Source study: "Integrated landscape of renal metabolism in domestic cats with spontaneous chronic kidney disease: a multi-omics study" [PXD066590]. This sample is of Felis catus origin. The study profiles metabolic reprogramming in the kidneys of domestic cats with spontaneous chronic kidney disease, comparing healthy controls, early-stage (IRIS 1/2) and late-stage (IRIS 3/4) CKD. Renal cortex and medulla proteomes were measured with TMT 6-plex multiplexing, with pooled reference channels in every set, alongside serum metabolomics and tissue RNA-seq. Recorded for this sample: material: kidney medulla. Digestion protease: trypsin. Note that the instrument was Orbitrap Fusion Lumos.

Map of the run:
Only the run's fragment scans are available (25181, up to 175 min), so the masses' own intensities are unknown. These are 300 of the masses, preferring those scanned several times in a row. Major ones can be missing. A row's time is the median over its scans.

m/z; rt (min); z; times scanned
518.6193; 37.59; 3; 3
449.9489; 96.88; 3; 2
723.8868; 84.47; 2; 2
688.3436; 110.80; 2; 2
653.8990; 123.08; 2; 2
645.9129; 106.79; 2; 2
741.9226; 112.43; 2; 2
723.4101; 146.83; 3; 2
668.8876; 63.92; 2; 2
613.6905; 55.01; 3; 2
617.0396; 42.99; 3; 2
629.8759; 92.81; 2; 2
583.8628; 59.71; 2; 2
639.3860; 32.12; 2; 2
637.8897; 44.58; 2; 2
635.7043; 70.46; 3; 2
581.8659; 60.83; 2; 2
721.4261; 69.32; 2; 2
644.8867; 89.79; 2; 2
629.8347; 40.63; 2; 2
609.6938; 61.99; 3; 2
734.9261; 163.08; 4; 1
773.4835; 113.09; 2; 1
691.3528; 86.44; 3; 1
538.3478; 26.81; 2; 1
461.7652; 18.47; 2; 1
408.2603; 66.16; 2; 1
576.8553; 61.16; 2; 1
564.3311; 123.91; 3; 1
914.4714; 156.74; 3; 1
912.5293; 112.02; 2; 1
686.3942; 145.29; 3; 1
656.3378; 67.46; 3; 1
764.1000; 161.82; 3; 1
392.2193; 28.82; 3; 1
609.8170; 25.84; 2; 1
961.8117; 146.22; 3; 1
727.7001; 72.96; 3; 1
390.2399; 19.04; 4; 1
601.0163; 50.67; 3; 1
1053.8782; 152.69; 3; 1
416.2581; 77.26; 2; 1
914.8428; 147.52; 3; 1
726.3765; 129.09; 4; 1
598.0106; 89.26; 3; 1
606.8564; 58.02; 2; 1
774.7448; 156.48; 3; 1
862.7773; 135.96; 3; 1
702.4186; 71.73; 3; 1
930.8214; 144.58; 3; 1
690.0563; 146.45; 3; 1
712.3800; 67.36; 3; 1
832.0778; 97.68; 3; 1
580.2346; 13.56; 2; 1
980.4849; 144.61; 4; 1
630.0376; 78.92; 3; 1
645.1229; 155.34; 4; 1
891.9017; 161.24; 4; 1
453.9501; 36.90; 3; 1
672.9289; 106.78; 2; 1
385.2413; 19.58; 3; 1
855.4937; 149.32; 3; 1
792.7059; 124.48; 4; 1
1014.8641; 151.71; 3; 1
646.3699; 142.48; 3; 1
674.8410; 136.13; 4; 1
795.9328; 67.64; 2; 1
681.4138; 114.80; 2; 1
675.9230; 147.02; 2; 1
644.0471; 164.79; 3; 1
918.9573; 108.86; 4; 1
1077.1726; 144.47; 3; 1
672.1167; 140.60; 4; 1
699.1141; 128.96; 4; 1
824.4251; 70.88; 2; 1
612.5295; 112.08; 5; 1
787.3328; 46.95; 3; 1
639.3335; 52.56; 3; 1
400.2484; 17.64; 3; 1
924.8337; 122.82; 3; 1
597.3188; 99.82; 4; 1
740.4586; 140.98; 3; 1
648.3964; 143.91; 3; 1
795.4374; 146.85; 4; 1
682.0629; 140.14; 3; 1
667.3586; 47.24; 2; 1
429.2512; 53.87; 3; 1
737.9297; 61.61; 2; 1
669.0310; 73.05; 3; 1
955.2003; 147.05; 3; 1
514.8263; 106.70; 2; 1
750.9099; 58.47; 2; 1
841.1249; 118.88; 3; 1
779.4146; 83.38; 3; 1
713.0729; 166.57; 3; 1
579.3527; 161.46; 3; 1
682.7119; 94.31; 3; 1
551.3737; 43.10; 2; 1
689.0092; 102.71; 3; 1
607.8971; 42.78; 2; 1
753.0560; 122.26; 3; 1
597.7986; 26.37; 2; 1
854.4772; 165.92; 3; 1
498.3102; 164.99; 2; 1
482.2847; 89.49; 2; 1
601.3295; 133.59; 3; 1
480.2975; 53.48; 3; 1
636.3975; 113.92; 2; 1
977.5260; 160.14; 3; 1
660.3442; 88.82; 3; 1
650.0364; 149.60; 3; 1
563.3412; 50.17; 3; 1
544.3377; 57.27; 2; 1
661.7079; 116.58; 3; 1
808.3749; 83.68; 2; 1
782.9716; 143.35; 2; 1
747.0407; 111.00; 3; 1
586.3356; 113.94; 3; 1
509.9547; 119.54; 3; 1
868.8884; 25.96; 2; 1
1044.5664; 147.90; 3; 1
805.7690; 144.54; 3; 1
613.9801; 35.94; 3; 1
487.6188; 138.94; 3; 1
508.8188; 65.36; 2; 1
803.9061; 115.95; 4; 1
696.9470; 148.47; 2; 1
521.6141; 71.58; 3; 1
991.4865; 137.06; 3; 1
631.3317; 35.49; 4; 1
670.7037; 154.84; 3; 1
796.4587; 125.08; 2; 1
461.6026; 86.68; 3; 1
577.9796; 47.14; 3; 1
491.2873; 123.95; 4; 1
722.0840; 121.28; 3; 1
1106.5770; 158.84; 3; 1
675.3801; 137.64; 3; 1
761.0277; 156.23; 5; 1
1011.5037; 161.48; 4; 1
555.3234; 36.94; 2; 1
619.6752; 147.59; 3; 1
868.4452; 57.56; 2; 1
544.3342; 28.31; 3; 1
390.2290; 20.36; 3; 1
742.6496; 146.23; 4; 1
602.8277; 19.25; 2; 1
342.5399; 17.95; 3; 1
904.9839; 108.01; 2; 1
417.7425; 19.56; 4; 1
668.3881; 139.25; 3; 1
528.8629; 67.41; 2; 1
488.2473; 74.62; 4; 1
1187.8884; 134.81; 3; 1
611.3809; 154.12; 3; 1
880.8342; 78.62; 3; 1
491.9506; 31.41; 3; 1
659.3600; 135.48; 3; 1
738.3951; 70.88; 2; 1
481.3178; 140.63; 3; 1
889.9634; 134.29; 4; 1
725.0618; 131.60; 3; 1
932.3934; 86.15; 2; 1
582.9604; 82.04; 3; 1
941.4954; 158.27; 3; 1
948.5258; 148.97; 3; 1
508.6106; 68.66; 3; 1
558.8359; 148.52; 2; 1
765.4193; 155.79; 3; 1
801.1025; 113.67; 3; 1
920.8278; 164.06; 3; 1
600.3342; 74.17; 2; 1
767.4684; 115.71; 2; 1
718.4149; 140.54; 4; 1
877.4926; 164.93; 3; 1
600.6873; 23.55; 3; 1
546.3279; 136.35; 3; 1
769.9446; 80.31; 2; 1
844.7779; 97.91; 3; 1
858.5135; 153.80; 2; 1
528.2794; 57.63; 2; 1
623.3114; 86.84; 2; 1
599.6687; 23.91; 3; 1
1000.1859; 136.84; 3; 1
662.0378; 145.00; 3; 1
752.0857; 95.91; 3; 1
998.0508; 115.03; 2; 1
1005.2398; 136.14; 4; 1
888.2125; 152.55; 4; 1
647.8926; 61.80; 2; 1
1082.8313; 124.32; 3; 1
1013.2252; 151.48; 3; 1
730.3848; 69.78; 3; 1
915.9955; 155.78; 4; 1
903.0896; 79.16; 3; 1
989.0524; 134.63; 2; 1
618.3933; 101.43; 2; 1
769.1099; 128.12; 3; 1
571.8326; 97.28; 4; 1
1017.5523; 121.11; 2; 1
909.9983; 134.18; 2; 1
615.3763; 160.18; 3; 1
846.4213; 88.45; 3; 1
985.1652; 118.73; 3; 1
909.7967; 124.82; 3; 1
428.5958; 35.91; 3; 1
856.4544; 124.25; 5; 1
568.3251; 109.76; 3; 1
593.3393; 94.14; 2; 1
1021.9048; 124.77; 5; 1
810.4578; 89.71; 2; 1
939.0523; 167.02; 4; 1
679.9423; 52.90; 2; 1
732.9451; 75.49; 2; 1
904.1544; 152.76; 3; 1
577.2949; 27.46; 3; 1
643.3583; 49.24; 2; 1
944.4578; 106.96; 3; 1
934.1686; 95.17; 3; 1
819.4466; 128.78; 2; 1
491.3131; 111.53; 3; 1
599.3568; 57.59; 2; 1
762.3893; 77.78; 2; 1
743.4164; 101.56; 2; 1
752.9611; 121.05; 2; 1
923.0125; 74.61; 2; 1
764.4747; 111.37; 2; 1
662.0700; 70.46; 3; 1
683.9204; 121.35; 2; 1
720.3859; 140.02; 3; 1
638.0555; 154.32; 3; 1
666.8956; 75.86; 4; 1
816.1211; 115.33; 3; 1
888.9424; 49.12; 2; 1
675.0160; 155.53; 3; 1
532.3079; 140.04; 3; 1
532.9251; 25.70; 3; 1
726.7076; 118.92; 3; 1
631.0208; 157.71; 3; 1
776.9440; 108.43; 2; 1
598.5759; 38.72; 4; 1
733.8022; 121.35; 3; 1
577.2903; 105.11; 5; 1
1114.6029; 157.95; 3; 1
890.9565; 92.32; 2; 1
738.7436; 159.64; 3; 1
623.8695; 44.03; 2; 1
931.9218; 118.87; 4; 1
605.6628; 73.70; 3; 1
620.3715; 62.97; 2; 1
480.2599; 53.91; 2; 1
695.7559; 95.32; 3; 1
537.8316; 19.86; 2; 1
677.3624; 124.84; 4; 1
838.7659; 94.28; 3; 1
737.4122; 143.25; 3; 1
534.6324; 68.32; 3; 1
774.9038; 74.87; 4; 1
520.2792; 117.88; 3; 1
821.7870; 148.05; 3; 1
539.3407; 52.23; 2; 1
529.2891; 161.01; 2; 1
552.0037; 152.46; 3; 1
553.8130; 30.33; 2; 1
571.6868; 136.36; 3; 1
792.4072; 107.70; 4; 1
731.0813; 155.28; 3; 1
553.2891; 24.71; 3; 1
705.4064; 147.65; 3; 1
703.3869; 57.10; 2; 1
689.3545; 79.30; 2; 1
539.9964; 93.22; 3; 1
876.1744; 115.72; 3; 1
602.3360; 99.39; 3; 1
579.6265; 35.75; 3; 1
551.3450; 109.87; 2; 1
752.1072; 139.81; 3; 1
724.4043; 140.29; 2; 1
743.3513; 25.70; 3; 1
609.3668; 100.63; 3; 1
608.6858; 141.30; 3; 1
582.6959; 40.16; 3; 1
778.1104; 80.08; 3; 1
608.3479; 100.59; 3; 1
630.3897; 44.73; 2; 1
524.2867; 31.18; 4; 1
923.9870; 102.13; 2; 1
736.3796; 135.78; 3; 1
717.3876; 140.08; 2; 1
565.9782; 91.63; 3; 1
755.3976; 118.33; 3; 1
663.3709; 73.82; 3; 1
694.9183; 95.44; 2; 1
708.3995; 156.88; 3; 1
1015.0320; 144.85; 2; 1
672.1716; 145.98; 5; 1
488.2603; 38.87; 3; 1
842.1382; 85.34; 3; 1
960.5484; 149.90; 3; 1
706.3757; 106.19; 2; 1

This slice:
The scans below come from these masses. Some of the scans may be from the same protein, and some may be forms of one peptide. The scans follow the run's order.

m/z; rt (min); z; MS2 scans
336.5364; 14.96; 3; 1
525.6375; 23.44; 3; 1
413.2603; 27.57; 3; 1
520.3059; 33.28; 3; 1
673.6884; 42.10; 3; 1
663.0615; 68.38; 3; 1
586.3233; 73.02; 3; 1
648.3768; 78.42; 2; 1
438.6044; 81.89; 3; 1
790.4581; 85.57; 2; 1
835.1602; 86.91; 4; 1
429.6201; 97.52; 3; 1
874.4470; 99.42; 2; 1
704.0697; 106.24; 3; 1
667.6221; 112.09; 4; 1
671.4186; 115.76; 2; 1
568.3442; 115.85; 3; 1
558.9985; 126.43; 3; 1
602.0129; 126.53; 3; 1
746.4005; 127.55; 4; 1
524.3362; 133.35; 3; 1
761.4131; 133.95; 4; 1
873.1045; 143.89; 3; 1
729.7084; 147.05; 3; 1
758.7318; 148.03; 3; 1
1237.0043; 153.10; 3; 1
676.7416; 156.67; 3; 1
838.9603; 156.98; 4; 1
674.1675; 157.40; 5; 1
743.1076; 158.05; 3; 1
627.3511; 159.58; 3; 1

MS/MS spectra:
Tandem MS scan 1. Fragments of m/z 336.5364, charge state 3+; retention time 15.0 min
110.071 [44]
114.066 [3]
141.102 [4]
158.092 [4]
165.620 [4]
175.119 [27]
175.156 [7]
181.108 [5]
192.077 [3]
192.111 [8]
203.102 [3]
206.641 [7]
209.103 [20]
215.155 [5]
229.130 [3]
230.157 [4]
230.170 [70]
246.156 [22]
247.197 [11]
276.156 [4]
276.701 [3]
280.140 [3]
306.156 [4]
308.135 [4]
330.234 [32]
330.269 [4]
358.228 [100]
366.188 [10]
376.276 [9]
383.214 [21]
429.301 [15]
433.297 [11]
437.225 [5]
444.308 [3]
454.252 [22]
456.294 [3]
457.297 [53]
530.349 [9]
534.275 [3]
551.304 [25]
Match: (tmt)-QVPAHAR
Confidence: 0.99
Could also be: none
Protein: Complement factor B (CFB, A0ABI7YSR0)
Peak identities: b1 358.228 | tag ion 230.170 | b2 457.297 | H immonium 110.071 | a1 330.234 | y1 175.119 | y5 551.304 | y2 246.156 | y4 454.252 | y3 383.214 | int AH 209.103 | a2 429.301 | y3-NH3 366.188 | y3++ 192.111 | y4-NH3 437.225 | int AH-CO 181.108 | int PAH 306.156 | y1-NH3 158.092 | y5++ 276.156 | y2-NH3 229.130 | y5-NH3 534.275 | int AHA 280.140

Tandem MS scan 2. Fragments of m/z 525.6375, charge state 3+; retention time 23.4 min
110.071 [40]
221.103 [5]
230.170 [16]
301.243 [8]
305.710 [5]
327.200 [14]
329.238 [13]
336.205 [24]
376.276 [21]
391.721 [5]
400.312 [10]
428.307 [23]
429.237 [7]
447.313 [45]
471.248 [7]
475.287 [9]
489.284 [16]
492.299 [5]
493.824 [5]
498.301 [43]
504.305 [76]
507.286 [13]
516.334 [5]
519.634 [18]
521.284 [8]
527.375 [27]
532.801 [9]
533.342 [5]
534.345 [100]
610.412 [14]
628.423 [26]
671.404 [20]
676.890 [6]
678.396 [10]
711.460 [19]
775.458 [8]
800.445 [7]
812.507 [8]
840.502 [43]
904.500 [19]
Match: (tmt)-VVVTM(ox)EHSAK(tmt)
Confidence: 0.99
Could also be: none
Protein: Succinyl-CoA:3-ketoacid-coenzyme A transferase (OXCT1, A0ABI7Z1F6)
Peak identities: y3 534.345 | prec-CH4SO+++ 504.305 | y2 447.313 | b6-CH4SO 840.502 | H immonium 110.071 | b3 527.375 | b4 628.423 | y4++ 336.205 | b2 428.307 | y1 376.276 | y4 671.404 | b5-CH4SO 711.460 | b6 904.500 | prec-H2O+++ 519.634 | tag ion 230.170 | y4-H2O++ 327.200 | b4-H2O 610.412 | b1 329.238 | a2 400.312 | b7++ 521.284 | a1 301.243 | b5 775.458 | y5 800.445 | y3-H2O 516.334 | y5-H2O++ 391.721

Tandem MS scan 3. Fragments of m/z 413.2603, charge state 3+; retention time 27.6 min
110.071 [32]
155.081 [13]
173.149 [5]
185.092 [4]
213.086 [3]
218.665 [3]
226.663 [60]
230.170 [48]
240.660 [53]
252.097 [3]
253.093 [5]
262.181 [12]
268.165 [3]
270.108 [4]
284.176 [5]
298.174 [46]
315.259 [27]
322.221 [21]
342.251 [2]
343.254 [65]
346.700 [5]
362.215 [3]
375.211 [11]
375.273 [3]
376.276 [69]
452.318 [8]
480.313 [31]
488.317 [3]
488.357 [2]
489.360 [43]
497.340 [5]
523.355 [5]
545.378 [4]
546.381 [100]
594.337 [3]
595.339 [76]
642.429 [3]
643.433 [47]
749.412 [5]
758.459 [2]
Match: unknown

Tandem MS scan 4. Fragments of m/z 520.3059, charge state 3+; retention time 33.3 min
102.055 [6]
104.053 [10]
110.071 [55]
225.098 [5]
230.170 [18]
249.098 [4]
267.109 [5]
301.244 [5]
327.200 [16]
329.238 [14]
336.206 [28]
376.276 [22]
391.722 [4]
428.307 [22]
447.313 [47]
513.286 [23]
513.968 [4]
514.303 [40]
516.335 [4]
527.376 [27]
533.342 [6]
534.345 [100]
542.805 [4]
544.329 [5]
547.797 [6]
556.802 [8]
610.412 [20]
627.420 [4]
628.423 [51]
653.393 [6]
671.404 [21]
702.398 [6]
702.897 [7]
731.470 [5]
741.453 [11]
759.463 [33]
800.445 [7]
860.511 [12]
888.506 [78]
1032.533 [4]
Relative to scan 2, the neutral mass is about 15.99 Da lighter. The peaks in common include that scan's b3, b4, y1, y2, y3, y4, y4++ and y5. Moved by the same mass, divided by the ion's charge: that scan's b5 to 759.463, b6 to 888.506, b7++ to 513.286.
Match: (tmt)-VVVTMEHSAK(tmt)
Confidence: 0.99
Could also be: none
Protein: Succinyl-CoA:3-ketoacid-coenzyme A transferase (OXCT1, A0ABI7Z1F6)
Peak identities: y3 534.345 | b6 888.506 | H immonium 110.071 | b4 628.423 | y2 447.313 | prec-H2O+++ 514.303 | b5 759.463 | y4++ 336.206 | b3 527.376 | b7++ 513.286 | y1 376.276 | b2 428.307 | y4 671.404 | b4-H2O 610.412 | tag ion 230.170 | y4-H2O++ 327.200 | b1 329.238 | a6 860.511 | b5-H2O 741.453 | M immonium 104.053 | b8++ 556.802 | y5 800.445 | E immonium 102.055 | b8-H2O++ 547.797 | y4-H2O 653.393 | int EH 267.109 | a1 301.244 | int HS 225.098 | a5 731.470 | y3-H2O 516.335 | int EH-H2O 249.098 | y5-H2O++ 391.722 | y7 1032.533

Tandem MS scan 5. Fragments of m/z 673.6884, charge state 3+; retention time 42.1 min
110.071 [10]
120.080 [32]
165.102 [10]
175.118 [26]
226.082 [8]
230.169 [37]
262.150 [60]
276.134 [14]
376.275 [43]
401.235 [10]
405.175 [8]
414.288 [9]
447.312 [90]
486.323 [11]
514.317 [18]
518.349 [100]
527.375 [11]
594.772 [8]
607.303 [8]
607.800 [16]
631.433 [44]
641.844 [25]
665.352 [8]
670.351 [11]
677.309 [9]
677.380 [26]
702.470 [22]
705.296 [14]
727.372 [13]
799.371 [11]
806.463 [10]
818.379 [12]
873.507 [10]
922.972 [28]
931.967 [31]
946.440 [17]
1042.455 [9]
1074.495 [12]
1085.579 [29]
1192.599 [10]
Match: FQEYHIQQNEALAAK(tmt)
Confidence: 0.99
Could also be: none
Protein: Tim10-like domain-containing protein (A0ABI7XZQ9)
Peak identities: y3 518.349 | y2 447.312 | y4 631.433 | y1 376.275 | tag ion 230.169 | F immonium 120.080 | y5 702.470 | b7 946.440 | b5 705.296 | b2 276.134 | b6 818.379 | b8 1074.495 | H immonium 110.071 | b9++ 594.772 | b3 405.175

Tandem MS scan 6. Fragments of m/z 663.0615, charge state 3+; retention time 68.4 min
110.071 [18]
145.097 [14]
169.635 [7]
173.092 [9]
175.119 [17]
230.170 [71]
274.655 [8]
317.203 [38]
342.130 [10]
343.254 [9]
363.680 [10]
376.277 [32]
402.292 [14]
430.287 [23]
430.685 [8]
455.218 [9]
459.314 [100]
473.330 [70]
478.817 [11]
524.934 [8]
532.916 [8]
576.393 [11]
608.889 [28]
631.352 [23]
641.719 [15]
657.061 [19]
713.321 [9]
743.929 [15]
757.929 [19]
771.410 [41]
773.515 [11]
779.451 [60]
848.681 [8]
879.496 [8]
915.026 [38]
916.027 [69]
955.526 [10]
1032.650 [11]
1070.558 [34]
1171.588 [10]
Match: (tmt)-SLPEDLADSK(tmt)PK(tmt)
Confidence: 0.99
Could also be: none
Protein: Deoxynucleoside triphosphate triphosphohydrolase SAMHD1 (SAMHD1, M3WHZ0)
Peak identities: y4++ 459.314 | tag ion 230.170 | y2 473.330 | y10++ 779.451 | b5 771.410 | b1 317.203 | b8 1070.558 | y1 376.277 | y7++ 608.889 | b2 430.287 | b10++ 757.929 | prec-H2O+++ 657.061 | a2 402.292 | y5 1032.650 | b7 955.526 | int PED 342.130 | int LPED 455.218

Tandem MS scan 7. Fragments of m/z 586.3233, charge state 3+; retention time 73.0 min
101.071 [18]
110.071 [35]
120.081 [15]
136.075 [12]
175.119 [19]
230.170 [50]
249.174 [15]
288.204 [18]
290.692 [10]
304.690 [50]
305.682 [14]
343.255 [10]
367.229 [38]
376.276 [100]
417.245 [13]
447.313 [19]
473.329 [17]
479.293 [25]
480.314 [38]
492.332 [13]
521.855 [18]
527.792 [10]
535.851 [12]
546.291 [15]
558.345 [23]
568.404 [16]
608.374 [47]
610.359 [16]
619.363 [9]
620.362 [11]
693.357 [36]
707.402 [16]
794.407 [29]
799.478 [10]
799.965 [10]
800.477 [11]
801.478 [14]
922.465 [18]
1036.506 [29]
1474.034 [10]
Match: (tmt)-HLQINQTFEELR
Confidence: 0.99
Could also be: none
Protein: Signal transducer and activator of transcription (STAT5A, A0ABI7Z4B9)
Peak identities: tag ion 230.170 | b3++ 304.690 | b3 608.374 | b1 367.229 | b2 480.314 | y5 693.357 | H immonium 110.071 | y6 794.407 | y8 1036.506 | y1 175.119 | Q immonium 101.071 | y7 922.465 | y2 288.204 | y4 546.291 | F immonium 120.081 | y3 417.245

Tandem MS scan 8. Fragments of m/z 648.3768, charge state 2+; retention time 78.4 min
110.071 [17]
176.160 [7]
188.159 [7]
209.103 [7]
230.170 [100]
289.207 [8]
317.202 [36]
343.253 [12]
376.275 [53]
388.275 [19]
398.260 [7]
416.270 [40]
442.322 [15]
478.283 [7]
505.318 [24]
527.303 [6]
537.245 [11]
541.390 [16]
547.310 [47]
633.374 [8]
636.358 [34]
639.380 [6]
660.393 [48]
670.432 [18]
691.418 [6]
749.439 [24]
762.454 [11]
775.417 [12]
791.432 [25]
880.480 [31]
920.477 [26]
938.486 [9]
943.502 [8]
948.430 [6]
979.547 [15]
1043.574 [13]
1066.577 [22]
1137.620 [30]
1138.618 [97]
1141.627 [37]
Match: (tmt)-SVMLMEK(tmt)
Confidence: 0.99
Could also be: none
Protein: Complement C3 (C3, A0ABI8ASK7)
Peak identities: tag ion 230.170 | y1 376.275 | b4 660.393 | b3 547.310 | b2 416.270 | b1 317.202 | y3 636.358 | y5 880.480 | b6 920.477 | b5 791.432 | y2 505.318 | y4 749.439 | a2 388.275 | y6 979.547 | a1 289.207 | b2-H2O 398.260

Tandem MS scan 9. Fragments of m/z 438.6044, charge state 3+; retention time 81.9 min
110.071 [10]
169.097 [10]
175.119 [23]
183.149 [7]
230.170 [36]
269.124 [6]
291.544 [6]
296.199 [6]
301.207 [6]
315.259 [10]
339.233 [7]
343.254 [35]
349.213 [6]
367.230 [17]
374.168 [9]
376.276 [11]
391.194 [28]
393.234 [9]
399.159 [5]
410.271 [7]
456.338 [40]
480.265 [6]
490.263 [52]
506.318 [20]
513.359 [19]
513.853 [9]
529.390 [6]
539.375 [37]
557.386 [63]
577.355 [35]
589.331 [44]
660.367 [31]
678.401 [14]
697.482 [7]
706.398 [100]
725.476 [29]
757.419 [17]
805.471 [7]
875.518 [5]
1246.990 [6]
Match: (tmt)-LITPAVVSER
Confidence: 0.99
Could also be: none
Protein: 40S ribosomal protein S25 (HMGN2, A0ABI7Y4A6)
Peak identities: b3 557.386 | y4 490.263 | y5 589.331 | b2 456.338 | b3-H2O 539.375 | tag ion 230.170 | b1 343.254 | y6 660.367 | b5 725.476 | y3 391.194 | y1 175.119 | y7 757.419 | int PA 169.097 | a1 315.259 | y3-NH3 374.168 | a5 697.482 | a3 529.390

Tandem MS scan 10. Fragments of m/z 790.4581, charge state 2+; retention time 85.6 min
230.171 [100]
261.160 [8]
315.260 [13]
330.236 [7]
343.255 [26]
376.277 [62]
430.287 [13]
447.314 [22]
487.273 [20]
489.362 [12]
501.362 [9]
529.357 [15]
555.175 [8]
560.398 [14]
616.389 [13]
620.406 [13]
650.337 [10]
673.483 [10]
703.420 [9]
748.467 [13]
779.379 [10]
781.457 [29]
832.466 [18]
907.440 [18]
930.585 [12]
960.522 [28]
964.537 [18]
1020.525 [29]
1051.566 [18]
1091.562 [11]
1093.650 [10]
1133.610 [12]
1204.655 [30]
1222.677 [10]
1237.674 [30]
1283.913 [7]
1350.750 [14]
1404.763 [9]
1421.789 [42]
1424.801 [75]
Match: (tmt)-QEYEQLIAK(tmt)
Confidence: 0.99
Could also be: none
Protein: Keratin, type I cytoskeletal 9 (KRT9, P35527, Homo sapiens) (or a close relative), a common contaminant
Peak identities: tag ion 230.171 | y1 376.277 | b8 1204.655 | prec-H2O++ 781.457 | b6 1020.525 | y2 447.314 | b2 487.273 | b5 907.440 | y3 560.398 | y2-NH3 430.287 | y6 930.585 | b7 1133.610 | b4 779.379 | y7 1093.650 | y4 673.483 | b3 650.337 | a1 330.236

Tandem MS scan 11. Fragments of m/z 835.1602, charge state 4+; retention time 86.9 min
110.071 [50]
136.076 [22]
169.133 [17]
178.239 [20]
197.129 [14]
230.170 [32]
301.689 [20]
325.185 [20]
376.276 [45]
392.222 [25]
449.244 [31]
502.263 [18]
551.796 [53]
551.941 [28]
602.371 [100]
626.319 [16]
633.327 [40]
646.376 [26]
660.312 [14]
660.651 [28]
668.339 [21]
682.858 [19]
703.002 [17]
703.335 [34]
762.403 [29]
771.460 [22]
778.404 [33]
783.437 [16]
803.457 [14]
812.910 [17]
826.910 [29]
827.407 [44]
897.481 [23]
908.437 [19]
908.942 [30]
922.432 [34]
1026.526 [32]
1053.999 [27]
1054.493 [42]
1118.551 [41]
Match: (tmt)-VGPYHNPQETYHYYQLPVC(cam)C(cam)PEK(tmt)
Confidence: 0.99
Could also be: none
Protein: Transmembrane 9 superfamily member (TM9SF1, A0ABI8A220)
Peak identities: y3 602.371 | H immonium 110.071 | y1 376.276 | b12++ 13C 827.407 | b15++ 13C 1054.493 | y7 1118.551 | y5 922.432 | b15+++ 13C 703.335 | tag ion 230.170 | b6++ 449.244 | b13++ 13C 908.942 | y4 762.403 | b12++ 826.910 | b14+++ 13C 660.651 | b15++ 1053.999 | b4 646.376 | b5++ 392.222 | b6 897.481 | Y immonium 136.076 | y3++ 301.689 | b13++ 908.437 | int YQLP 502.263 | int PV-CO 169.133 | b15+++ 703.002 | b5 783.437 | b9++ 626.319 | int PV 197.129 | b14+++ 660.312

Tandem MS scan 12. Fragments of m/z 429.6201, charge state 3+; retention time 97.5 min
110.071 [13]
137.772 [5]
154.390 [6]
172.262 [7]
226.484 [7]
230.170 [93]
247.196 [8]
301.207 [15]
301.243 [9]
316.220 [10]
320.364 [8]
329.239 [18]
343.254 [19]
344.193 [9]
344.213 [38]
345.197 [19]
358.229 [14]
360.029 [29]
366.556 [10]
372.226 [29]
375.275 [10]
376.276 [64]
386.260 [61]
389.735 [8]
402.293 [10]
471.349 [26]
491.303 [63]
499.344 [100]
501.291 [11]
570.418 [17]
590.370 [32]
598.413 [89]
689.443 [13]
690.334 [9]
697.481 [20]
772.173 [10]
Match: (tmt)-VGLVVVDK(tmt)
Confidence: 0.99
Could also be: none
Protein: Complement C3 (C3, A0ABI8ASK7)
Peak identities: b3 499.344 | tag ion 230.170 | b4 598.413 | y1 376.276 | y2 491.303 | b2 386.260 | y3 590.370 | a3 471.349 | b5 697.481 | b1 329.239 | a4 570.418 | y4 689.443 | a1 301.243

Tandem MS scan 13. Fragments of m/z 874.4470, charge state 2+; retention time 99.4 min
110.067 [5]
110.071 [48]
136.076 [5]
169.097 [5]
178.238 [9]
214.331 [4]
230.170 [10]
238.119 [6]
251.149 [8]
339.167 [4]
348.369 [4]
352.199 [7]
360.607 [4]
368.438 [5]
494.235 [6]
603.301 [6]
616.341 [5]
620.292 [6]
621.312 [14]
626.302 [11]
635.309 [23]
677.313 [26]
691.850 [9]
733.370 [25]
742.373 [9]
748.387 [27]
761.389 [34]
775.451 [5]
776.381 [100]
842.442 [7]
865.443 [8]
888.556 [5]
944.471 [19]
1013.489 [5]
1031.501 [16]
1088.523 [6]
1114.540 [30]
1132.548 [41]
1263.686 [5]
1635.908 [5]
Match: (tmt)-ETC(cam)GVPASTHLTFV
Confidence: 0.99
Could also be: none
Protein: Acyltransferase (MOGAT3, A0ABI7W8V4)
Peak identities: b5 776.381 | H immonium 110.071 | b9 1132.548 | b9-H2O 1114.540 | a5 748.387 | b4 677.313 | b12-H2O++ 733.370 | b10++ 635.309 | b7 944.471 | b8 1031.501 | b10-H2O++ 626.302 | tag ion 230.170 | b12++ 742.373 | b11++ 691.850 | int HL 251.149 | prec-H2O++ 865.443 | int THL 352.199 | int PASTH 494.235 | b3 620.292 | b8-H2O 1013.489 | int PA 169.097 | y5 616.341

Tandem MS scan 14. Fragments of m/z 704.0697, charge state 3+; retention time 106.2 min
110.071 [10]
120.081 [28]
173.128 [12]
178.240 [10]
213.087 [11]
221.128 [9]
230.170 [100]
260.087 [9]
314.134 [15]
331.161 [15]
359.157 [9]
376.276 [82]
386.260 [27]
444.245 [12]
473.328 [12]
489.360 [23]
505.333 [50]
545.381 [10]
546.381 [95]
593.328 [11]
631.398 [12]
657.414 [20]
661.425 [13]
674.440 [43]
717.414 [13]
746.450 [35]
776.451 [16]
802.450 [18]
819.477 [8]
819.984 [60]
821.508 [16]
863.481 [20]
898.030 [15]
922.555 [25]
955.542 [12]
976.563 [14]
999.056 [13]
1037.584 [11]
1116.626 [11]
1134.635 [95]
Match: no peptide assigned

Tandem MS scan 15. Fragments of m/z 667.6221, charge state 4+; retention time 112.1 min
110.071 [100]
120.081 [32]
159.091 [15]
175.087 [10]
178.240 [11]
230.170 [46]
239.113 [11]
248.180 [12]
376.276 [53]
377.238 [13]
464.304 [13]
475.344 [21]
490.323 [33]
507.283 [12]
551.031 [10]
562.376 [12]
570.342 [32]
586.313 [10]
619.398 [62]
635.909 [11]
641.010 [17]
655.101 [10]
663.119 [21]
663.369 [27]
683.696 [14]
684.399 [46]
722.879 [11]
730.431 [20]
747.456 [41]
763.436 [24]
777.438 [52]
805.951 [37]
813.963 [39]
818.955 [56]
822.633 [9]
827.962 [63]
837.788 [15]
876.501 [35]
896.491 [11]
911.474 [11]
Match: (tmt)-FIPLARPDVEWTHEQGSVK(tmt)
Confidence: 0.99
Could also be: none
Protein: Deoxynucleoside triphosphate triphosphohydrolase SAMHD1 (SAMHD1, M3WHZ0)
Peak identities: H immonium 110.071 | b12++ 827.962 | y4 619.398 | b12-H2O++ 818.955 | y1 376.276 | b11++ 777.438 | tag ion 230.170 | b10++ 684.399 | y5 747.456 | y6 876.501 | b2 490.323 | b8++ 570.342 | F immonium 120.081 | prec-NH3++++ 663.369 | prec-H2O++++ 663.119 | y2 475.344 | y5-NH3 730.431 | b14+++ 641.010 | W immonium 159.091 | b15+++ 683.696 | b1 377.238 | b6++ 464.304 | y7++ 507.283 | y3 562.376 | b13++ 896.491 | int TH 239.113

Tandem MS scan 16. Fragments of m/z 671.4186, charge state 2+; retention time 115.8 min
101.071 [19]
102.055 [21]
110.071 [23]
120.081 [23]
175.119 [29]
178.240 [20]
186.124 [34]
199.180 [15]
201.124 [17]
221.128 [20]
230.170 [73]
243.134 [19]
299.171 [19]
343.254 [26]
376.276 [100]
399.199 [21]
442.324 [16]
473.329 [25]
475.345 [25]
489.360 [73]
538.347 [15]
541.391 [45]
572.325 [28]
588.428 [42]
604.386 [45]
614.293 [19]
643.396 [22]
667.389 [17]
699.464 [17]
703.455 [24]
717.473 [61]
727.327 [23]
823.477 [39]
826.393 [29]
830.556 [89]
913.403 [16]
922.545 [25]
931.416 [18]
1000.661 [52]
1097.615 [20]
Match: NVQGIIEVLK(tmt)
Confidence: 0.99
Could also be: none
Protein: PROP1-like PPR domain-containing protein (LRPPRC, A0ABI7XU63)
Peak identities: y1 376.276 | y5 830.556 | tag ion 230.170 | y2 489.360 | y4 717.473 | y7 1000.661 | y3 588.428 | a2 186.124 | b4 399.199 | E immonium 102.055 | Q immonium 101.071 | int QGI 299.171 | y4-H2O 699.464

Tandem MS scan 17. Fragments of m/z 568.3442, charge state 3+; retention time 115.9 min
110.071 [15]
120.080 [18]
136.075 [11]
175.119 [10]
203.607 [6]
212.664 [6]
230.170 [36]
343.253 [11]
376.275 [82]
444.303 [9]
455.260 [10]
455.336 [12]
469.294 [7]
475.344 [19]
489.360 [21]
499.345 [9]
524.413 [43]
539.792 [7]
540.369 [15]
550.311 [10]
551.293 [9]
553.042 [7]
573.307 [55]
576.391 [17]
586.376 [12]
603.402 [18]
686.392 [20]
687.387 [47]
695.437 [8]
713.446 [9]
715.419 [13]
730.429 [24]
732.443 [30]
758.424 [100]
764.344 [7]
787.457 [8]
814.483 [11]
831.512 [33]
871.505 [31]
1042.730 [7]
Match: (tmt)-ITENAIVENLK(tmt) as its M+1 isotope
Confidence: 0.99
Could also be: none
Protein: Myosin IE (MYO1E, A0ABI7Y7P5)
Peak identities: b5 758.424 | y1 376.275 | b4 687.387 | tag ion 230.170 | y5 831.512 | b6 871.505 | y4 732.443 | a5 730.429 | y2 489.360 | y3 603.402 | y4-NH3 715.419 | y3-NH3 586.376 | b1 343.253 | y5-NH3 814.483 | b2 444.303

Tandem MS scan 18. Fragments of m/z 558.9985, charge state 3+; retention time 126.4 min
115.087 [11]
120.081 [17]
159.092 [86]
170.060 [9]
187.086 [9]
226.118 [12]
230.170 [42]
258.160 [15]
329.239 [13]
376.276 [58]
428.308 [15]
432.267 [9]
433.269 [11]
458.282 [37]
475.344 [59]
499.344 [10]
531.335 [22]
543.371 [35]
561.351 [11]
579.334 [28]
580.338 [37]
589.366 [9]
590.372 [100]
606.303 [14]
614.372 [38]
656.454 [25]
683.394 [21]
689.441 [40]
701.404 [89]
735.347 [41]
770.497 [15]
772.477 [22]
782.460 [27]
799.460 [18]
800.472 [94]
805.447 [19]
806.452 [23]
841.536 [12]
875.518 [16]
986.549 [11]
Match: (tmt)-VVADSVWVDVK(tmt)
Confidence: 0.99
Could also be: none
Protein: Complement C3 (C3, A0ABI8ASK7)
Peak identities: y3 590.372 | b6 800.472 | b5 701.404 | W immonium 159.092 | y2 475.344 | y1 376.276 | tag ion 230.170 | y4 689.441 | b4 614.372 | b6-H2O 782.460 | a6 772.477 | b5-H2O 683.394 | y5 875.518 | b2 428.308 | b1 329.239 | b7 986.549 | b3 499.344

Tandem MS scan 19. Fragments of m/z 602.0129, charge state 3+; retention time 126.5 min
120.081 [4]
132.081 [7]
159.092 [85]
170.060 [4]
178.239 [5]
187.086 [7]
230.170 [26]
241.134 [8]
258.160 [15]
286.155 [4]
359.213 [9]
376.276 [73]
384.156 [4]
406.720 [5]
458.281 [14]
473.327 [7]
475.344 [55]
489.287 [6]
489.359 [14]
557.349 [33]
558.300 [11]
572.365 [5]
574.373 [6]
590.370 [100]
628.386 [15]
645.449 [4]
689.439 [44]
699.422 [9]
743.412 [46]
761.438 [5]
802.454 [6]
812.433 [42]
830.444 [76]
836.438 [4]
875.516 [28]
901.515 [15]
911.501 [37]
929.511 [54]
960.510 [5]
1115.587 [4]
Relative to scan 18, this peptide measures about 129.04 Da heavier. Recurring here: that scan's y1, y2, y3, y4 and y5. Moved by the same mass: that scan's b1 to 458.281 (b2 here), b2 to 557.349 (b3 here), b3 to 628.386 (b4 here), b4 to 743.412 (b5 here), b5 to 830.444 (b6 here).
Match: (tmt)-EVVADSVWVDVK(tmt)
Confidence: 0.99
Could also be: none
Protein: Complement C3 (C3, A0ABI8ASK7)
Peak identities: y3 590.370 | W immonium 159.092 | b6 830.444 | y1 376.276 | y2 475.344 | b7 929.511 | b5 743.412 | y4 689.439 | b6-H2O 812.433 | b7-H2O 911.501 | b3 557.349 | y5 875.516 | tag ion 230.170 | b4 628.386 | int VW-CO 258.160 | a7 901.515 | b2 458.281 | b1 359.213 | a6 802.454 | y3-H2O 572.365 | int VW 286.155 | b8 1115.587

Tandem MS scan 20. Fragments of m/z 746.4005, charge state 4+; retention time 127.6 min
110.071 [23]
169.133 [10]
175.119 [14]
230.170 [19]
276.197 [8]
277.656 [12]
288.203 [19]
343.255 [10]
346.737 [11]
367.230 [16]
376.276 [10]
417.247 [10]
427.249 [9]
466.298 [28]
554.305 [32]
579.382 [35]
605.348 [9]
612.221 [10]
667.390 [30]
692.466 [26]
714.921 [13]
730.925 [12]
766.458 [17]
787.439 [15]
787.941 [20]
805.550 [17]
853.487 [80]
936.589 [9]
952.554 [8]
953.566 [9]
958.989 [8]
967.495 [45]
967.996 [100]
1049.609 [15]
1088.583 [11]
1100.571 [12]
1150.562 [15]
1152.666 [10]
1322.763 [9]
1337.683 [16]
Match: (tmt)-HVIILMTDGLHNMGGDPVSVIHEIR
Confidence: 0.99
Could also be: none
Protein: Complement factor B (CFB, A0ABI7YSR0)
Peak identities: b16++ 13C 967.996 | y7 853.487 | b16++ 967.495 | b3 579.382 | y4 554.305 | y5 667.390 | b2 466.298 | b4 692.466 | H immonium 110.071 | b12++ 13C 787.941 | tag ion 230.170 | y2 288.203 | b5 805.550 | y6 766.458 | b1 367.230 | y9 1049.609 | b12++ 787.439 | y1 175.119 | y4++ 277.656 | b4++ 346.737 | b8 1152.666 | y3 417.247 | b9++ 605.348 | b6 936.589 | y8 13C 953.566 | b10 1322.763 | y7++ 427.249 | y8 952.554 | b16-NH3++ 958.989

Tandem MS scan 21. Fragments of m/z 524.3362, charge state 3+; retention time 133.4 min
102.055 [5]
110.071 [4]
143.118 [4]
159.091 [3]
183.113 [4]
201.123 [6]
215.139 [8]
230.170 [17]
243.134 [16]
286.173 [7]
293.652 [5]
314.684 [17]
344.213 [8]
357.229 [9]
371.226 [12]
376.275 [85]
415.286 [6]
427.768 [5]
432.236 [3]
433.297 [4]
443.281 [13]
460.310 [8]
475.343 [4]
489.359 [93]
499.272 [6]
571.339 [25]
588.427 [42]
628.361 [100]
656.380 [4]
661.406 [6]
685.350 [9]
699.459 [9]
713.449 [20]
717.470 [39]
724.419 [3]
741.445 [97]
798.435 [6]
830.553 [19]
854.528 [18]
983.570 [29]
Against scan 16, the neutral mass is about 229.16 Da heavier. Recurring here: scan 16's y1, y2, y3, y4 and y5. Moved by the same mass: that scan's b4 to 628.361.
Match: (tmt)-NVQGIIEVLK(tmt)
Confidence: 0.99
Could also be: none
Protein: PROP1-like PPR domain-containing protein (LRPPRC, A0ABI7XU63)
Peak identities: b4 628.361 | b5 741.445 | y2 489.359 | y1 376.275 | y3 588.427 | y4 717.470 | b7 983.570 | b3 571.339 | a5 713.449 | y5 830.553 | b6 854.528 | tag ion 230.170 | int IE 243.134 | b2 443.281 | y4-H2O 699.459 | int IE-CO 215.139 | b1 344.213 | a2 415.286 | E immonium 102.055 | b5-NH3 724.419

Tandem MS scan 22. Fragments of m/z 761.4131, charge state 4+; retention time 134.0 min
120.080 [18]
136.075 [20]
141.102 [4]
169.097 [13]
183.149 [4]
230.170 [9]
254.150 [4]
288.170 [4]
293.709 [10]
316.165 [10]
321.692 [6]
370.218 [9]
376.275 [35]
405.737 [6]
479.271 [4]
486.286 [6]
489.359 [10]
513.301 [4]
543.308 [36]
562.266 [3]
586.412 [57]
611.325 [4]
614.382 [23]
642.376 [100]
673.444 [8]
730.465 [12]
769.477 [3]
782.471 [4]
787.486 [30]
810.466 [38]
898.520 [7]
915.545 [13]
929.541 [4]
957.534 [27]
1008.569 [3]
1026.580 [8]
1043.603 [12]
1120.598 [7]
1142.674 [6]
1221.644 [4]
Match: (tmt)-AGGAGVPAFYTSTGYGTLVQQGGSPIK(tmt)
Confidence: 0.99
Could also be: none
Protein: Succinyl-CoA:3-ketoacid-coenzyme A transferase (OXCT1, A0ABI7Z1F6)
Peak identities: b6 642.376 | y3 586.412 | b8 810.466 | b5 543.308 | y1 376.275 | y6 787.486 | b9 957.534 | a6 614.382 | Y immonium 136.075 | F immonium 120.080 | int PA 169.097 | y7 915.545 | y8 1043.603 | y5 730.465 | y3++ 293.709 | int PAF 316.165 | y2 489.359 | tag ion 230.170 | y8-NH3 1026.580 | y4 673.444 | b10 1120.598 | y7-NH3 898.520 | y9 1142.674 | b4 486.286 | a8 782.471 | a9 929.541 | y8-H2O++ 513.301 | int PA-CO 141.102 | b11 1221.644 | int GVP 254.150 | y6-H2O 769.477

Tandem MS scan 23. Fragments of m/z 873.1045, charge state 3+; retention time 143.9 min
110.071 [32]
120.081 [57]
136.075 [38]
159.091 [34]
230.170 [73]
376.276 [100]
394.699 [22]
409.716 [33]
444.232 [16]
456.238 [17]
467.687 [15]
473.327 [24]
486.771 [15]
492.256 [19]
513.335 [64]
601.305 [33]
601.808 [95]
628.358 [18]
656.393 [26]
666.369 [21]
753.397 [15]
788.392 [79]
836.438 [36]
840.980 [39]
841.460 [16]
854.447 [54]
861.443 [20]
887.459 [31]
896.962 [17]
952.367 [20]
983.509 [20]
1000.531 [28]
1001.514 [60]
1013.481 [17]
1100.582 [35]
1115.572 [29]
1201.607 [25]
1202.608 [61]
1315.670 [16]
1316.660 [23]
Match: (tmt)-STFTSTFVSEWDLVC(cam)DHK(tmt)
Confidence: 0.99
Could also be: none
Protein: a variant or close relative of Major facilitator superfamily (MFS) profile domain-containing protein (SLC22A12, A0ABI7ZDX3)
Peak identities: y1 376.276 | y4 788.392 | tag ion 230.170 | y2 513.335 | b7 1001.514 | F immonium 120.081 | b6 854.447 | b6-H2O 836.438 | b8 1100.582 | W immonium 159.091 | H immonium 110.071 | y5 887.459 | y7 1115.572 | b10 1316.660 | y4++ 394.699 | b4 666.369 | b7-H2O 983.509 | y3 628.358 | y5++ 444.232 | b5 753.397

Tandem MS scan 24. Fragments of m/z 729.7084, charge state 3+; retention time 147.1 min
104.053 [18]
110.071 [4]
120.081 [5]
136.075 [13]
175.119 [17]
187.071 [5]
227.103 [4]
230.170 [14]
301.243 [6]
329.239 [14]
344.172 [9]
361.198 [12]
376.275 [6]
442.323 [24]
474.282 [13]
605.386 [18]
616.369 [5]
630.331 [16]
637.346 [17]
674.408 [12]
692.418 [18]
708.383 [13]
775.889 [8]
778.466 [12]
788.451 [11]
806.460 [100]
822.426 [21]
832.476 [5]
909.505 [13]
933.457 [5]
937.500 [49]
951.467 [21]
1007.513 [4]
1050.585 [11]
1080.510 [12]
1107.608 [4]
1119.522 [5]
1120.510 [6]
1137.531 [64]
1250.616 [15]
Match: (tmt)-VLYSNMLGEENAYLWR
Confidence: 0.99
Could also be: none
Protein: Solute carrier family 25 member 3 (SLC25A3, A0ABI7Z9Q1)
Peak identities: b5 806.460 | y9 1137.531 | b6 937.500 | b2 442.323 | y6 822.426 | y7 951.467 | b3 605.386 | b4 692.418 | M immonium 104.053 | y4 637.346 | y1 175.119 | y10 1250.616 | tag ion 230.170 | b1 329.239 | Y immonium 136.075 | a6 909.505 | y5 708.383 | y3 474.282 | y8 1080.510 | a5 778.466 | y2 361.198 | b4-H2O 674.408 | b5-H2O 788.451 | b7 1050.585 | y2-NH3 344.172 | y9-NH3 1120.510 | a1 301.243 | int GE 187.071 | y9-H2O 1119.522 | y7-H2O 933.457 | b8 1107.608

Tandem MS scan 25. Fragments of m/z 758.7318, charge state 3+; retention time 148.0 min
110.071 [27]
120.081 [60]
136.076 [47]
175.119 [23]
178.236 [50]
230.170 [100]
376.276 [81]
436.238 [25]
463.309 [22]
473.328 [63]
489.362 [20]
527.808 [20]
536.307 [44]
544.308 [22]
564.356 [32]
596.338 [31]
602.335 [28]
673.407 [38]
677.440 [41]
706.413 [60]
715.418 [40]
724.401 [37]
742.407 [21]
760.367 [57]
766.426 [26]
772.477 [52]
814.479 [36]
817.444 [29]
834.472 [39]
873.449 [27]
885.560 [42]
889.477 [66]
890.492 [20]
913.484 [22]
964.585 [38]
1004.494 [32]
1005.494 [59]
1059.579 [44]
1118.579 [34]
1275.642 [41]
Match: (tmt)-GWAPTFIGYSMQGLC(cam)K(tmt)
Confidence: 0.99
Could also be: none
Protein: Solute carrier family 25 member 3 (SLC25A3, A0ABI7Z9Q1)
Peak identities: tag ion 230.170 | y1 376.276 | b6 889.477 | F immonium 120.081 | y4 706.413 | Y immonium 136.076 | b8 1059.579 | y2 536.307 | y5 834.472 | b5-H2O 724.401 | y5-NH3 817.444 | b3 544.308 | b5 742.407

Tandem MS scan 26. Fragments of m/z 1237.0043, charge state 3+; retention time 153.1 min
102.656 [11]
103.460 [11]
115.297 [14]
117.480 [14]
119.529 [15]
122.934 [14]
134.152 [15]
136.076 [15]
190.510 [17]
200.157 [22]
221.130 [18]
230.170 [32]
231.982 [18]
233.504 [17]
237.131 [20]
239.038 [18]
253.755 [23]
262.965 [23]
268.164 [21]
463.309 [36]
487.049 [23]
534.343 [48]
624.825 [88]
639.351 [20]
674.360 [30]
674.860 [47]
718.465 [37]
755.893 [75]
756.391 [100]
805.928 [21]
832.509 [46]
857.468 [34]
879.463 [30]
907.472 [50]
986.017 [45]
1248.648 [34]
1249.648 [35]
Match: (tmt)-NLREDYLDVYVFGVGPLVNQENINALASK(tmt)
Confidence: 0.90
Could also be: none
Protein: Complement factor B (CFB, A0ABI7YSR0)
Peak identities: b10++ 13C 756.391 | b8++ 624.825 | b10++ 755.893 | b13++ 907.472 | y3 534.343 | b9++ 13C 674.860 | y6 832.509 | y5 718.465 | y2 463.309 | b8 13C 1249.648 | b5 857.468 | b8 1248.648 | tag ion 230.170 | b9++ 674.360 | int GPL 268.164 | Y immonium 136.076

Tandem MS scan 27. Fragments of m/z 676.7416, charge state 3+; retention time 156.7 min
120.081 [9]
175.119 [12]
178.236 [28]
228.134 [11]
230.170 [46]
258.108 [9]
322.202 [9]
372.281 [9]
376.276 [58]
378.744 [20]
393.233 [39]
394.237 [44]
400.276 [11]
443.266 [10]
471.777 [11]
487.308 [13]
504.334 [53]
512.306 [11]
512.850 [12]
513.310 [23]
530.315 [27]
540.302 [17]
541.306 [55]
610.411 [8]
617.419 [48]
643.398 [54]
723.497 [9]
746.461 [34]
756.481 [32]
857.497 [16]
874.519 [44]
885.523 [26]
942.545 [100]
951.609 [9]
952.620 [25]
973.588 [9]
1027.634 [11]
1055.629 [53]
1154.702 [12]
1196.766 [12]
Match: (tmt)-ATQLLEGLVQELQK(tmt)
Confidence: 0.99
Could also be: none
Protein: Signal transducer and activator of transcription (STAT5A, A0ABI7Z4B9)
Peak identities: b7 942.545 | y1 376.276 | b4 643.398 | b8 1055.629 | y2 504.334 | y3 617.419 | tag ion 230.170 | y5 874.519 | y4 746.461 | b5 756.481 | b3 530.315 | b6 885.523 | y5-NH3 857.497 | y2-NH3 487.308 | b9 1154.702 | b3-H2O 512.306 | a8 1027.634 | int VQ 228.134 | y6 973.588 | int QE 258.108

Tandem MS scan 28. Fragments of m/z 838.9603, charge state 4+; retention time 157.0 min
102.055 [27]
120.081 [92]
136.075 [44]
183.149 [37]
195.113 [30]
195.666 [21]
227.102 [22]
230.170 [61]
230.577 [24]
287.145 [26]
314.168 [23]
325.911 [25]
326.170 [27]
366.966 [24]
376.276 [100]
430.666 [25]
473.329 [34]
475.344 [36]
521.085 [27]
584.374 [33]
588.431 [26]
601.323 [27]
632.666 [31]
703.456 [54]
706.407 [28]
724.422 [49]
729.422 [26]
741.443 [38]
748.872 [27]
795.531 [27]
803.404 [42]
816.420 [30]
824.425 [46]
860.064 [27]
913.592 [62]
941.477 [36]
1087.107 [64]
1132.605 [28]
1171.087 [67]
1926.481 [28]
Match: (tmt)-FYALC(cam)GFGGVLSC(cam)GLTHTAVVPLDLVK(tmt)
Confidence: 0.90
Could also be: none
Protein: Solute carrier family 25 member 3 (SLC25A3, A0ABI7Z9Q1)
Peak identities: y1 376.276 | F immonium 120.081 | b20++ 1171.087 | y6 913.592 | tag ion 230.170 | y4 703.456 | b4 724.422 | Y immonium 136.075 | b6 941.477 | y2 475.344 | b4-H2O 706.407 | int PLD 326.170 | y3 588.431

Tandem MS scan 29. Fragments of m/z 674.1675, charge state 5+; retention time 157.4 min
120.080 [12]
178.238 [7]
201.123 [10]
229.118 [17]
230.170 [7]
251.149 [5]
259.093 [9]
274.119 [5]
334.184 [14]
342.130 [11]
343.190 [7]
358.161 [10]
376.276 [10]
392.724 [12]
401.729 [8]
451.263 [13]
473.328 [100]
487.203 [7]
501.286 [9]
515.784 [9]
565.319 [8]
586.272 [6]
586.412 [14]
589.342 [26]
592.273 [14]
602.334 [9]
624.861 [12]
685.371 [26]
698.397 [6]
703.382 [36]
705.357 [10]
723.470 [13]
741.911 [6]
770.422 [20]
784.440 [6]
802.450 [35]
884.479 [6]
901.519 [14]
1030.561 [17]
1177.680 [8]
Match: (tmt)-AAETTVVEVEEIVDIGSFAPEDIHIPK(tmt)
Confidence: 0.99
Could also be: none
Protein: Succinyl-CoA:3-ketoacid-coenzyme A transferase (OXCT1, A0ABI7Z1F6)
Peak identities: y2 473.328 | b5 703.382 | b6 802.450 | b5-H2O 685.371 | y8++ 589.342 | y12++ 770.422 | int VE 229.118 | b8 1030.561 | y3 586.412 | int PEDIH 592.273 | b7 901.519 | y4 723.470 | y9++ 624.861 | F immonium 120.080 | int PED 342.130 | int PEDIHI 705.357 | int EVE 358.161 | y1 376.276 | int TV 201.123 | int EE 259.093 | b4 602.334 | b3 501.286 | y8 1177.680 | int EVEE 487.203 | tag ion 230.170 | b6-H2O 784.440 | y14++ 884.479 | y11++ 741.911 | y10++ 698.397 | int IH 251.149

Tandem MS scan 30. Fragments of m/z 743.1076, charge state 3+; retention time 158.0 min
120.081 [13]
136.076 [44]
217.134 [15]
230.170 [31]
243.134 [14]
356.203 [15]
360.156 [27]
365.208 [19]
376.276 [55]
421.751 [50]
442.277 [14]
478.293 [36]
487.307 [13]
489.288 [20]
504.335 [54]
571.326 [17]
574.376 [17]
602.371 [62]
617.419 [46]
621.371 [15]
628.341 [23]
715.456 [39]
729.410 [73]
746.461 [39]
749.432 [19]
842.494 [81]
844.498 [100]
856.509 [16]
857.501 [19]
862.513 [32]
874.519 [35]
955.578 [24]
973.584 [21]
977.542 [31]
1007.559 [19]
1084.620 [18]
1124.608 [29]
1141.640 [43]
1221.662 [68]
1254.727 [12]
Relative to scan 27, this peptide measures about 199.10 Da heavier. Recurring here: that scan's y1, y2, y3, y4, y5 and y6. Shifted by that mass: that scan's b3 to 729.410 (b5 here), b4 to 842.494 (b6 here), b5 to 955.578 (b7 here), b6 to 1084.620 (b8 here), b7 to 1141.640 (b9 here).
Match: (tmt)-AQATQLLEGLVQELQK(tmt)
Confidence: 0.99
Could also be: none
Protein: Signal transducer and activator of transcription (STAT5A, A0ABI7Z4B9)
Peak identities: b6 842.494 | b5 729.410 | y1 376.276 | y2 504.335 | y3 617.419 | b9 1141.640 | y4 746.461 | y6-H2O++ 478.293 | y5 874.519 | tag ion 230.170 | b9-NH3 1124.608 | b7 955.578 | y6 973.584 | y5-NH3 857.501 | b8 1084.620 | y5-H2O 856.509 | int LE 243.134 | b10 1254.727

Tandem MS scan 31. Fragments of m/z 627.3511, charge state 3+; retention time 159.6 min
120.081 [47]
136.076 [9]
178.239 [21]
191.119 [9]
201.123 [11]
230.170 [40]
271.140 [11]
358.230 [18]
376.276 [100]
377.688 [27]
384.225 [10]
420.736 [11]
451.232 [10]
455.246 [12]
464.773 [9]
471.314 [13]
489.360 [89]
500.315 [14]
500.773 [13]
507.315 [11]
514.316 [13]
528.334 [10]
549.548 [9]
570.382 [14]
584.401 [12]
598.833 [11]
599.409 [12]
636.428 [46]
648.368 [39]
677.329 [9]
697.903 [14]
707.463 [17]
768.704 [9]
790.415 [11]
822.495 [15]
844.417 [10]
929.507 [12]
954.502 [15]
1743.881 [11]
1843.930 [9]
Match: VGNIIDTMITDAFLK(tmt)
Confidence: 0.99
Could also be: none
Protein: Deoxynucleoside triphosphate triphosphohydrolase SAMHD1 (SAMHD1, M3WHZ0)
Peak identities: y1 376.276 | y2 489.360 | F immonium 120.081 | y3 636.428 | tag ion 230.170 | y4 707.463 | y5 822.495 | b3 271.140 | b8 844.417 | b4 384.225

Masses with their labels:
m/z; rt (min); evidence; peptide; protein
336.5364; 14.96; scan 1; (tmt)-QVPAHAR; CFB
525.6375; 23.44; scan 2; (tmt)-VVVTM(ox)EHSAK(tmt); OXCT1
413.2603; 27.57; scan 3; unknown; -
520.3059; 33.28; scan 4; (tmt)-VVVTMEHSAK(tmt); OXCT1
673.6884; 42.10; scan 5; FQEYHIQQNEALAAK(tmt); Tim10-like domain-containing protein (A0ABI7XZQ9)
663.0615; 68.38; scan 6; (tmt)-SLPEDLADSK(tmt)PK(tmt); SAMHD1
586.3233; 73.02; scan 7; (tmt)-HLQINQTFEELR; STAT5A
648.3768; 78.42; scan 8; (tmt)-SVMLMEK(tmt); Complement C3 (A0ABI8ASK7)
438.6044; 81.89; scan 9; (tmt)-LITPAVVSER; HMGN2
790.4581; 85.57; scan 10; (tmt)-QEYEQLIAK(tmt); KRT9 of Homo sapiens (or a close relative), a contaminant
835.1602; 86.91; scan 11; (tmt)-VGPYHNPQETYHYYQLPVC(cam)C(cam)PEK(tmt); TM9SF1
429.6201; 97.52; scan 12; (tmt)-VGLVVVDK(tmt); Complement C3 (A0ABI8ASK7)
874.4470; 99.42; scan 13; (tmt)-ETC(cam)GVPASTHLTFV; MOGAT3
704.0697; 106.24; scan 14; unknown; -
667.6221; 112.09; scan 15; (tmt)-FIPLARPDVEWTHEQGSVK(tmt); SAMHD1
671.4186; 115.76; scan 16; NVQGIIEVLK(tmt); LRPPRC
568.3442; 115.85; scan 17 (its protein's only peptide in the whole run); (tmt)-ITENAIVENLK(tmt) as its M+1 isotope; MYO1E (rests on one peptide)
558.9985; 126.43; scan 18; (tmt)-VVADSVWVDVK(tmt); Complement C3 (A0ABI8ASK7)
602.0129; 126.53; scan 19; (tmt)-EVVADSVWVDVK(tmt); Complement C3 (A0ABI8ASK7)
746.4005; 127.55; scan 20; (tmt)-HVIILMTDGLHNMGGDPVSVIHEIR; CFB
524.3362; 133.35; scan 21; (tmt)-NVQGIIEVLK(tmt); LRPPRC
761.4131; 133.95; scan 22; (tmt)-AGGAGVPAFYTSTGYGTLVQQGGSPIK(tmt); OXCT1
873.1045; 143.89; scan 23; (tmt)-STFTSTFVSEWDLVC(cam)DHK(tmt); a variant or close relative of SLC22A12
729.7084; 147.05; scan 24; (tmt)-VLYSNMLGEENAYLWR; SLC25A3
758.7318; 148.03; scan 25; (tmt)-GWAPTFIGYSMQGLC(cam)K(tmt); SLC25A3
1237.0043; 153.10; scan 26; (tmt)-NLREDYLDVYVFGVGPLVNQENINALASK(tmt); CFB
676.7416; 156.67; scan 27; (tmt)-ATQLLEGLVQELQK(tmt); STAT5A
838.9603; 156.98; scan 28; (tmt)-FYALC(cam)GFGGVLSC(cam)GLTHTAVVPLDLVK(tmt); SLC25A3
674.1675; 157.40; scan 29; (tmt)-AAETTVVEVEEIVDIGSFAPEDIHIPK(tmt); OXCT1
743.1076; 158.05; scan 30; (tmt)-AQATQLLEGLVQELQK(tmt); STAT5A
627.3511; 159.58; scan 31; VGNIIDTMITDAFLK(tmt); SAMHD1

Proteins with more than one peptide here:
- Scans 1, 20 and 26: 3 peptides of Complement factor B (CFB, A0ABI7YSR0). These scans cover residues 382-406, 417-445 and 736-742 of its 767 residues.
- Scans 2, 4, 22 and 29: 3 peptides of Succinyl-CoA:3-ketoacid-coenzyme A transferase (OXCT1, A0ABI7Z1F6). These scans cover residues 147-173, 237-263 and 437-446 of its 562 residues.
- Scans 6, 15 and 31: 3 peptides of Deoxynucleoside triphosphate triphosphohydrolase SAMHD1 (SAMHD1, M3WHZ0). These scans cover residues 221-239, 378-392 and 475-486 of its 627 residues.
- Scans 7, 27 and 30: 3 peptides of Signal transducer and activator of transcription (STAT5A, A0ABI7Z4B9). These scans cover residues 55-70 and 141-152 of its 880 residues.
- Scans 8, 12, 18 and 19: 4 peptides of Complement C3 (C3, A0ABI8ASK7). These scans cover residues 546-557, 594-601 and 673-679 of its 1741 residues.
- Scans 24, 25 and 28: 3 peptides of Solute carrier family 25 member 3 (SLC25A3, A0ABI7Z9Q1). These scans cover residues 63-89, 121-136 and 145-160 of its 361 residues.